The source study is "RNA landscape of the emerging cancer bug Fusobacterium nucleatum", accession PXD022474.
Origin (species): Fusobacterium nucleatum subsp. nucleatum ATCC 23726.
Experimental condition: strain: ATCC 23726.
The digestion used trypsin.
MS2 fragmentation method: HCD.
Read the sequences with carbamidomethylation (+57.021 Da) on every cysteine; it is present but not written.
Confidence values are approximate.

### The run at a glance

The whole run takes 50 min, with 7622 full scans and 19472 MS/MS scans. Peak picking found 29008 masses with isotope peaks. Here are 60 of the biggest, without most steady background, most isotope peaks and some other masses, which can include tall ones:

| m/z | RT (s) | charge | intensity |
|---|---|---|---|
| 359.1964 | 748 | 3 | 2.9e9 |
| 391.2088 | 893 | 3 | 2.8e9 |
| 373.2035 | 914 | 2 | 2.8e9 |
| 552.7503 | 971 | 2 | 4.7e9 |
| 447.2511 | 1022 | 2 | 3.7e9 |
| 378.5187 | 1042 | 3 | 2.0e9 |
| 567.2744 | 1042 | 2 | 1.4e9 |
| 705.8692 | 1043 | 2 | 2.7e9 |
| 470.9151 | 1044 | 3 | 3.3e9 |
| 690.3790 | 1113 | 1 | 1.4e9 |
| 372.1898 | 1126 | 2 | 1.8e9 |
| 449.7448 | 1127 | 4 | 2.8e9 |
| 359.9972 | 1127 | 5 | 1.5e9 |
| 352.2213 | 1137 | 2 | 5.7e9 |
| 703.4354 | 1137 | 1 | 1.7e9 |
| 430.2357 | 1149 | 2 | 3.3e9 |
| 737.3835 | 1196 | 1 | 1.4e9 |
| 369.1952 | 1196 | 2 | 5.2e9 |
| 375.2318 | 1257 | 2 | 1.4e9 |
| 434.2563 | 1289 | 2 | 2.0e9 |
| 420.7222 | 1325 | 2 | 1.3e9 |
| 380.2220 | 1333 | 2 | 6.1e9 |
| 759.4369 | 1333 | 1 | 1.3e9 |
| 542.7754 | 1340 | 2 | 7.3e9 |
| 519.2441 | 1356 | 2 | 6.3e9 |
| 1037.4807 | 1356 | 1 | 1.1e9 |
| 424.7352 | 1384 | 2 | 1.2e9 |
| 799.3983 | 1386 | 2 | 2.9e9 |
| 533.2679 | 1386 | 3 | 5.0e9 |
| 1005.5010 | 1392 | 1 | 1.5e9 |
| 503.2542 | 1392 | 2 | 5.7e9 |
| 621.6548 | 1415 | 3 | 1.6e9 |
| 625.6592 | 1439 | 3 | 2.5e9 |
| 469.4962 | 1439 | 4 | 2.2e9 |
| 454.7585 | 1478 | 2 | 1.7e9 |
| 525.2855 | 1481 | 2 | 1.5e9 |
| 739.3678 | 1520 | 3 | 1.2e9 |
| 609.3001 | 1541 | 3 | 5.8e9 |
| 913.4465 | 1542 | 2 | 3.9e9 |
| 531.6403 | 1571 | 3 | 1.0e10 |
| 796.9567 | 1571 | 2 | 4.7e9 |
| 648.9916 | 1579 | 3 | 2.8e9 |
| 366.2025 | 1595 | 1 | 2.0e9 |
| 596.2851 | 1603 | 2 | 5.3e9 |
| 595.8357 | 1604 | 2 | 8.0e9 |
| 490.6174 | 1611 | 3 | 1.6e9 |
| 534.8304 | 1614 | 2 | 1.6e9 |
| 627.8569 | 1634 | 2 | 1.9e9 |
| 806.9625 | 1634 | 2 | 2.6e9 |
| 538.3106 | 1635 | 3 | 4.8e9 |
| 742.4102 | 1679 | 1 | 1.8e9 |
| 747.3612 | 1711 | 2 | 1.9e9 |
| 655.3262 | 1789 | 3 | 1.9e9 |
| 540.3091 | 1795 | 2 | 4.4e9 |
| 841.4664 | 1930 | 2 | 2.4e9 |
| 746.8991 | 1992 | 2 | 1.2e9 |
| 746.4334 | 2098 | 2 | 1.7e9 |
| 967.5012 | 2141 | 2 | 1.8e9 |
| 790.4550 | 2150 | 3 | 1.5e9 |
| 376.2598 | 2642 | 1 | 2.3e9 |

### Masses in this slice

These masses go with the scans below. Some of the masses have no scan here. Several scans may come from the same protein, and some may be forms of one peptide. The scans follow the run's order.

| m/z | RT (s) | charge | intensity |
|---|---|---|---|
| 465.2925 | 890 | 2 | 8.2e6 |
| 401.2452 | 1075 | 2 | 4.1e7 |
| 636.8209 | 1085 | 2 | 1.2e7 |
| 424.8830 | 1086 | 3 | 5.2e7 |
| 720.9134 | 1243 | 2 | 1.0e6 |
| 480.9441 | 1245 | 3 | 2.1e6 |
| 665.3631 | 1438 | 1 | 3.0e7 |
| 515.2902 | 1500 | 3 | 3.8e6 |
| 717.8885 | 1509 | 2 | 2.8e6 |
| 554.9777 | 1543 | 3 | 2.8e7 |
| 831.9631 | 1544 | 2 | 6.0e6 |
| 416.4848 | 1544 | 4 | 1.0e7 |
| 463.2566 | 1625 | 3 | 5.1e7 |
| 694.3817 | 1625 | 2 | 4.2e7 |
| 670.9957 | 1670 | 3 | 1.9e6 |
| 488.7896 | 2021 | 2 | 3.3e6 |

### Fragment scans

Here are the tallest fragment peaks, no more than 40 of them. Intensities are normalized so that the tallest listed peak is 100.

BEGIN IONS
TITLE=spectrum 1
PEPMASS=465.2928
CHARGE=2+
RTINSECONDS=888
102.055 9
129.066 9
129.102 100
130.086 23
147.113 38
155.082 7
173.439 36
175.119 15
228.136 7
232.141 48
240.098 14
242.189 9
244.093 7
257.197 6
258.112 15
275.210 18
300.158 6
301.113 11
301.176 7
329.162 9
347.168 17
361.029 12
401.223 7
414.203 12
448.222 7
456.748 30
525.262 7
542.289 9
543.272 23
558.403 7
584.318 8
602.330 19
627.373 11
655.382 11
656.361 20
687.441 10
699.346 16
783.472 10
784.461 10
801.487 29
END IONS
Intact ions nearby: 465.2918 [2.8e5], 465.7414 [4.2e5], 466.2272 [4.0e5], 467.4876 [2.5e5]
Peaks accounted for:
147.113  y1
275.210  y2
558.403  y5
687.441  y6
801.487  y7
542.289  b5
655.382  b6
783.472  b7
129.102  y1-H2O
130.086  y1-NH3
257.197  y2-H2O
784.461  y7-NH3
525.262  b5-NH3
300.158  int. EGL
301.113  int. NEG
414.203  int. NEGL
102.055  E immonium
Ranked matches:
1) KNEGLLKK - confident

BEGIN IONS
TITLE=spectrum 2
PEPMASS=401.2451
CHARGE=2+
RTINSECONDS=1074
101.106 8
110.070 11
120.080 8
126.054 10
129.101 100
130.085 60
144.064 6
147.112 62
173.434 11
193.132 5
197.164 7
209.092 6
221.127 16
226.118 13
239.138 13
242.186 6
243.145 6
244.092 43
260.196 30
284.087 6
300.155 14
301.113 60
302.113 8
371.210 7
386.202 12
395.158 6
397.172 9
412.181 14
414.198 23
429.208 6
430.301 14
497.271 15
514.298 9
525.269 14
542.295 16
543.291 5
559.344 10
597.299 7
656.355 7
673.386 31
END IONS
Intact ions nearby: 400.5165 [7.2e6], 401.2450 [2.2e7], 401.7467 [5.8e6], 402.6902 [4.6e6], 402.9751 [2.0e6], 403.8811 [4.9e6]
Against scan 1, the neutral mass is about 128.10 Da lighter. Shared peaks include scan 1's b5 and y1. Shifted by that mass: that scan's y5 to 430.301 (y4 here), y6 to 559.344 (y5 here), y7 to 673.386 (y6 here).
Peaks accounted for:
147.112  y1
260.196  y2
430.301  y4
559.344  y5
673.386  y6
243.145  b2
429.208  b4
542.295  b5
129.101  y1-H2O
130.085  y1-NH3
242.186  y2-H2O
656.355  y6-NH3
226.118  b2-NH3
412.181  b4-NH3
525.269  b5-NH3
101.106  a1
514.298  a5
244.092  int. NE
300.155  int. EGL
301.113  int. NEG
414.198  int. NEGL
Ranked matches:
1) KNEGLLK - confident

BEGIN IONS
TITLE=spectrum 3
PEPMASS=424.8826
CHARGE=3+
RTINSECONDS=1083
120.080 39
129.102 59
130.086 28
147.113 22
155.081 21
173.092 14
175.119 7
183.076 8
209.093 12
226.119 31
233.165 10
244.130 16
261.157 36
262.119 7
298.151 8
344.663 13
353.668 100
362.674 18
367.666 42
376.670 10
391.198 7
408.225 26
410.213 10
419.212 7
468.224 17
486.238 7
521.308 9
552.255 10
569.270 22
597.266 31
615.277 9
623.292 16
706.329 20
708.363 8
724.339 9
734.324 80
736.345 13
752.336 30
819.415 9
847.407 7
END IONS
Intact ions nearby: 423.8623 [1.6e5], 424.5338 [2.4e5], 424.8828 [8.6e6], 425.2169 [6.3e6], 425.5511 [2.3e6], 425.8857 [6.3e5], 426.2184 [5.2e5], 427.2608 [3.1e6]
Peaks accounted for:
147.113  y1
261.157  y2
408.225  y3
521.308  y4
486.238  b4
615.277  b5
752.336  b6
376.670  b6²⁺
129.102  y1-H2O
130.086  y1-NH3
244.130  y2-NH3
391.198  y3-NH3
183.076  b2-H2O
468.224  b4-H2O
597.266  b5-H2O
734.324  b6-H2O
367.666  b6-H2O²⁺
847.407  b7-H2O
173.092  a2
724.339  a6
419.212  prec-NH3³⁺
262.119  int. FN
552.255  int. EREH
120.080  F immonium
Ranked matches:
1) EAEREHIFNK - confident

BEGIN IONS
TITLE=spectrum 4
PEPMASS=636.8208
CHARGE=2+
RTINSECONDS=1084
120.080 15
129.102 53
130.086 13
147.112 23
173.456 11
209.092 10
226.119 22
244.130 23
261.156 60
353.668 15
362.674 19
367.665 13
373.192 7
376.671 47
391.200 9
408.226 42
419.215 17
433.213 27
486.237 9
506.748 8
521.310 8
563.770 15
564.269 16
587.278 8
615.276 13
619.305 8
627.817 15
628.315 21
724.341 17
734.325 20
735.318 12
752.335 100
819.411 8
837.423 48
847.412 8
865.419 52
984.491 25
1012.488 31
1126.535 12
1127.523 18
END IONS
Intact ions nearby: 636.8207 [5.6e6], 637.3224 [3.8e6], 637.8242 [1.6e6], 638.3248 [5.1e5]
The same neutral mass as scan 3, at another charge and at about the same time. The peaks in common include scan 3's b4, b5, b6, b6²⁺, y1, y2, y3 and y4.
Peaks accounted for:
147.112  y1
261.156  y2
408.226  y3
521.310  y4
486.237  b4
615.276  b5
752.335  b6
376.671  b6²⁺
865.419  b7
433.213  b7²⁺
1012.488  b8
506.748  b8²⁺
1126.535  b9
563.770  b9²⁺
129.102  y1-H2O
130.086  y1-NH3
244.130  y2-NH3
391.200  y3-NH3
734.325  b6-H2O
367.665  b6-H2O²⁺
847.412  b7-H2O
587.278  a5
724.341  a6
837.423  a7
984.491  a8
627.817  prec-H2O²⁺
628.315  prec-NH3²⁺
120.080  F immonium
564.269  b9²⁺+i
Ranked matches:
1) EAEREHIFNK - confident

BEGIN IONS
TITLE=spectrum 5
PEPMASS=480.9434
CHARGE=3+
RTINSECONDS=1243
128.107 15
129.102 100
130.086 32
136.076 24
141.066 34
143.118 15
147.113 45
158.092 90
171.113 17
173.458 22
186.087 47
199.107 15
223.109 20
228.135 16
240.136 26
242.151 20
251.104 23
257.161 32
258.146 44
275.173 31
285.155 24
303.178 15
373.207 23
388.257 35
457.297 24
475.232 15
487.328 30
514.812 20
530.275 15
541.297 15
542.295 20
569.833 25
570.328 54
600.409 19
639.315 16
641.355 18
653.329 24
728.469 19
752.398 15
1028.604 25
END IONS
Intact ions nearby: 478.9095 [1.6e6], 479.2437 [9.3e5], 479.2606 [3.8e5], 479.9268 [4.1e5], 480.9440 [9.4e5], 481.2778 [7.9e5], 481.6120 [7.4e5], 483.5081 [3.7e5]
Peaks accounted for:
147.113  y1
275.173  y2
388.257  y3
487.328  y4
600.409  y5
728.469  y6
457.297  y8²⁺
1028.604  y9
514.812  y9²⁺
186.087  b2
285.155  b3
129.102  y1-H2O
130.086  y1-NH3
258.146  y2-NH3
570.328  y10-NH3²⁺
158.092  a2
257.161  a3
143.118  int. AV-CO
171.113  int. AV
228.135  int. VQ
242.151  int. QI
Ranked matches:
1) NAVQN(deam)GKQIVIQK - confident

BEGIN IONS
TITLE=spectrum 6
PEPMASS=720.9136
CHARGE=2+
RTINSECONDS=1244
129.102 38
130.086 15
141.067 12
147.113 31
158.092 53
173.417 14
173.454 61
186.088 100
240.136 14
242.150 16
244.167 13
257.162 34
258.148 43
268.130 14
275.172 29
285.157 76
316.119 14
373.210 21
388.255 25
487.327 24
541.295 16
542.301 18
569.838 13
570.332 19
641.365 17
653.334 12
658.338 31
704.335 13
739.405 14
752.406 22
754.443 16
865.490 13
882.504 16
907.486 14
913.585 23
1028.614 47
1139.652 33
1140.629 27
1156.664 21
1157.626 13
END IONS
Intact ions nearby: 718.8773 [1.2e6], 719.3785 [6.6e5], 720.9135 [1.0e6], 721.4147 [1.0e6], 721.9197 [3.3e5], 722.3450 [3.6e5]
Same neutral mass as scan 5, in a different charge state and at about the same time. Shared peaks include scan 5's b2, b3, y1, y2, y3, y4 and y9.
Peaks accounted for:
147.113  y1
275.172  y2
388.255  y3
487.327  y4
913.585  y8
1028.614  y9
1156.664  y10
186.088  b2
285.157  b3
129.102  y1-H2O
130.086  y1-NH3
258.148  y2-NH3
1139.652  y10-NH3
570.332  y10-NH3²⁺
268.130  b3-NH3
158.092  a2
257.162  a3
242.150  int. QI
Ranked matches:
1) NAVQN(deam)GKQIVIQK - confident

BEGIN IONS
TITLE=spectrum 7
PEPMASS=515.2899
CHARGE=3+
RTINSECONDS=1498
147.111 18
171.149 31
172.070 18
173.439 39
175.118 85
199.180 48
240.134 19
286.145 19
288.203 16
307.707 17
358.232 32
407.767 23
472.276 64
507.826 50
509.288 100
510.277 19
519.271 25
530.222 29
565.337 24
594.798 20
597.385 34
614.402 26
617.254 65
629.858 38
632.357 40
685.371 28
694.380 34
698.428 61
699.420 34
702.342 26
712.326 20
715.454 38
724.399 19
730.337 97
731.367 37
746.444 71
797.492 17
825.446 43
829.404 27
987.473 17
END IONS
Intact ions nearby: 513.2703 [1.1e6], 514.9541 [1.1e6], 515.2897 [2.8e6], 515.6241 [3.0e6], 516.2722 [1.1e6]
Peaks accounted for:
175.118  y1
614.402  y5
307.707  y5²⁺
715.454  y6
358.232  y6²⁺
407.767  y7²⁺
507.826  y9²⁺
565.337  y10²⁺
629.858  y11²⁺
472.276  y12³⁺
286.145  b2
530.222  b4
617.254  b5
730.337  b6
829.404  b7
987.473  b9
685.371  b12²⁺
597.385  y5-NH3
698.428  y6-NH3
797.492  y7-NH3
712.326  b6-H2O
702.342  a6
509.288  prec-H2O³⁺
Ranked matches:
1) EREDSIVTGIIRR - confident

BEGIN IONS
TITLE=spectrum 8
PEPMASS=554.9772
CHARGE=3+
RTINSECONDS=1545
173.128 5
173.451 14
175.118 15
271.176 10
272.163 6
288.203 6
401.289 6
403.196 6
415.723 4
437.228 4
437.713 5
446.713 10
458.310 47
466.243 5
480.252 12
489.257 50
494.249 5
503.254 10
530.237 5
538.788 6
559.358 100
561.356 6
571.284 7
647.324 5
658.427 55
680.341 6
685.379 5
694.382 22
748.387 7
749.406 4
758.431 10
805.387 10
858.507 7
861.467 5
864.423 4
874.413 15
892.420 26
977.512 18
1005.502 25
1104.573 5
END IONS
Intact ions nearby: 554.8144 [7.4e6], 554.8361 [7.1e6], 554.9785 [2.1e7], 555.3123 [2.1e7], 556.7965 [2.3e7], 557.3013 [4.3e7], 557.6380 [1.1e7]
Peaks accounted for:
175.118  y1
288.203  y2
401.289  y3
458.310  y4
559.358  y5
658.427  y6
694.382  y12²⁺
758.431  y13²⁺
805.387  b6
403.196  b6²⁺
892.420  b7
446.713  b7²⁺
1005.502  b8
503.254  b8²⁺
1104.573  b9
271.176  y2-NH3
685.379  y12-H2O²⁺
874.413  b7-H2O
494.249  b8-H2O²⁺
864.423  a7
977.512  a8
272.163  int. TGI
Ranked matches:
1) FKEREDSIVTGIIR - confident

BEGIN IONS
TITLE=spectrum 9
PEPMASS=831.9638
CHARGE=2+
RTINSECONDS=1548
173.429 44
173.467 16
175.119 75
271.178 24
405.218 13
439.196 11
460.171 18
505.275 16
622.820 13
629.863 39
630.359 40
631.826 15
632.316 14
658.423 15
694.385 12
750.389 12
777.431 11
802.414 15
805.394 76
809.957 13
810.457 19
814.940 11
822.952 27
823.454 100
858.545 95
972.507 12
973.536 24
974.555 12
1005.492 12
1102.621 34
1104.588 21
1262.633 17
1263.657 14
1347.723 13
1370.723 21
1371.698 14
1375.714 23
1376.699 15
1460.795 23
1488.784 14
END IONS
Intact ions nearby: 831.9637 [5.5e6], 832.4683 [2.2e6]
Same neutral mass as scan 8, at another charge and at about the same time. Shared peaks include scan 8's b6, b8, b9, y1, y6 and y12²⁺.
Peaks accounted for:
175.119  y1
658.423  y6
858.545  y8
1102.621  y10
629.863  y11²⁺
694.385  y12²⁺
405.218  b3
805.394  b6
1005.492  b8
1104.588  b9
1262.633  b11
631.826  b11²⁺
1375.714  b12
1488.784  b13
271.178  y2-NH3
1370.723  y12-NH3
622.820  b11-H2O²⁺
822.952  prec-H2O²⁺
823.454  prec-NH3²⁺
630.359  y11²⁺+i
Ranked matches:
1) FKEREDSIVTGIIR - confident

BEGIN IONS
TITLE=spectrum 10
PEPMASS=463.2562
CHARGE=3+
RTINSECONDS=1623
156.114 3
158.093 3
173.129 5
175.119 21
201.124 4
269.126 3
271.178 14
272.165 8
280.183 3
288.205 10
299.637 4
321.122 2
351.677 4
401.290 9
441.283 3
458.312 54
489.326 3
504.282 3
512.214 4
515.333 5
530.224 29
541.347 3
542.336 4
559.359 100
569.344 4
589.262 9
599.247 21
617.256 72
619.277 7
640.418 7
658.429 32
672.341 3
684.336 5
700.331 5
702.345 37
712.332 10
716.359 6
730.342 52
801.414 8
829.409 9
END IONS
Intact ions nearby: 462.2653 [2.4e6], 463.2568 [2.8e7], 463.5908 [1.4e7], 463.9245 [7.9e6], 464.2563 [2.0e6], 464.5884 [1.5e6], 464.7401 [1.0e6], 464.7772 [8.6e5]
Compared with scan 7, the neutral mass is about 156.10 Da lighter. Recurring here: that scan's b4, b5, b6, b7 and y1. Shifted by that mass, divided by the ion's charge: scan 7's y5 to 458.312 (y4 here), y6 to 559.359 (y5 here), y6²⁺ to 280.183 (y5²⁺ here).
Peaks accounted for:
175.119  y1
288.205  y2
401.290  y3
458.312  y4
559.359  y5
280.183  y5²⁺
658.429  y6
530.224  b4
617.256  b5
730.342  b6
829.409  b7
158.093  y1-NH3
271.178  y2-NH3
441.283  y4-NH3
541.347  y5-H2O
542.336  y5-NH3
640.418  y6-H2O
269.126  b2-NH3
512.214  b4-H2O
599.247  b5-H2O
712.332  b6-H2O
589.262  a5
702.345  a6
801.414  a7
173.129  int. SI-CO
201.124  int. SI
Ranked matches:
1) EREDSIVTGIIR - confident

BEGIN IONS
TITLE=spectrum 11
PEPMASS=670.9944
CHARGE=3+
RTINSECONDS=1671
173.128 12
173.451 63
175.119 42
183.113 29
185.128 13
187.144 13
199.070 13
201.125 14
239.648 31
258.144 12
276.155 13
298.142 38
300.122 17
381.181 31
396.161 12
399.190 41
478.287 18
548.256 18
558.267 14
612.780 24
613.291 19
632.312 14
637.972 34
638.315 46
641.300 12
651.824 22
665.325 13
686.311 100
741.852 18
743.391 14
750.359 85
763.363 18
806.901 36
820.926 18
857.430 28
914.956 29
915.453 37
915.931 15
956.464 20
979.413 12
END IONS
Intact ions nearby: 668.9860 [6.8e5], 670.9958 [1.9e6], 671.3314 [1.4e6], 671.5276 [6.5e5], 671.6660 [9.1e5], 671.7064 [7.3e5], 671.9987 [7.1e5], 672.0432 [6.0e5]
Peaks accounted for:
175.119  y1
478.287  y3
239.648  y3²⁺
548.256  y8²⁺
612.780  y9²⁺
686.311  y10²⁺
750.359  y11²⁺
806.901  y12²⁺
857.430  y13²⁺
183.113  b2
298.142  b3
399.190  b4
979.413  y7-NH3
741.852  y11-NH3²⁺
381.181  b4-H2O
665.325  prec-NH3³⁺
Ranked matches:
1) (+26)-VGDTLKFEVNCEDFRR - probable

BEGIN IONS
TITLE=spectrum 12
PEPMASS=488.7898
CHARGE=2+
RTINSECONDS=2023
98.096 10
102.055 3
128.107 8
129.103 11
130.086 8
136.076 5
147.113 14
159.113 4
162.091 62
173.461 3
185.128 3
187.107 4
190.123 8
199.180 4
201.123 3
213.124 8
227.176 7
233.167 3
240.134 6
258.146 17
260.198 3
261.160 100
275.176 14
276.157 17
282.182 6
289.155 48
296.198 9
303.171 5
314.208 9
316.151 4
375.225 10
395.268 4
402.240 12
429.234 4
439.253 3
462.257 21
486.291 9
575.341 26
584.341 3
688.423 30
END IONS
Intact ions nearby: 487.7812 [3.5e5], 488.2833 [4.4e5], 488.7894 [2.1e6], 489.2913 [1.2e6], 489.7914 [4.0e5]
Peaks accounted for:
147.113  y1
276.157  y2
375.225  y3
462.257  y4
575.341  y5
688.423  y6
289.155  b2
402.240  b3
129.103  y1-H2O
130.086  y1-NH3
258.146  y2-H2O
584.341  b5-H2O
98.096  a1
261.160  a2
159.113  int. SV-CO
187.107  int. SV
199.180  int. IL-CO
201.123  int. LS
227.176  int. IL
296.198  int. ILS-H2O
314.208  int. ILS
316.151  int. SVE
429.234  int. LSVE
102.055  E immonium
136.076  Y immonium
Ranked matches:
1) (+26)-VYILSVEK - probable

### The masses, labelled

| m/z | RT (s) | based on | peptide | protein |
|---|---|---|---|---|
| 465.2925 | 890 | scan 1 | KNEGLLKK | nusA |
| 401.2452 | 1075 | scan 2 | KNEGLLK | nusA |
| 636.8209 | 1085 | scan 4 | EAEREHIFNK | nusA |
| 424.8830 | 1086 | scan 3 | EAEREHIFNK | nusA |
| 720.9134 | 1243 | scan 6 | NAVQN(deam)GKQIVIQK | nusA |
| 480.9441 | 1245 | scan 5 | NAVQN(deam)GKQIVIQK | nusA |
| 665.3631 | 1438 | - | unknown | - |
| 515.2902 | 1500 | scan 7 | EREDSIVTGIIRR | nusA |
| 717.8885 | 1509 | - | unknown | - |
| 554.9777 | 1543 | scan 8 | FKEREDSIVTGIIR | nusA |
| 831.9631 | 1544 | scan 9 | FKEREDSIVTGIIR | nusA |
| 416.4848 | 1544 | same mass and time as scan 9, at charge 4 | FKEREDSIVTGIIR | nusA |
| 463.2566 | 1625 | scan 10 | EREDSIVTGIIR | nusA |
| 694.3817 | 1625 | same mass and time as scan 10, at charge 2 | EREDSIVTGIIR | nusA |
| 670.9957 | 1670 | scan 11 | (+26)-VGDTLKFEVNCEDFRR | nusA |
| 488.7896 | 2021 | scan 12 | (+26)-VYILSVEK | nusA |

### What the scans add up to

- Scans 1, 2, 3, 4, 5, 6, 7, 8, 9, 10, 11 and 12: 9 peptides of Transcription termination/antitermination protein NusA (nusA, D5RDJ3). These scans cover residues 95-123, 126-150, 187-194 and 206-213 of its 357 residues.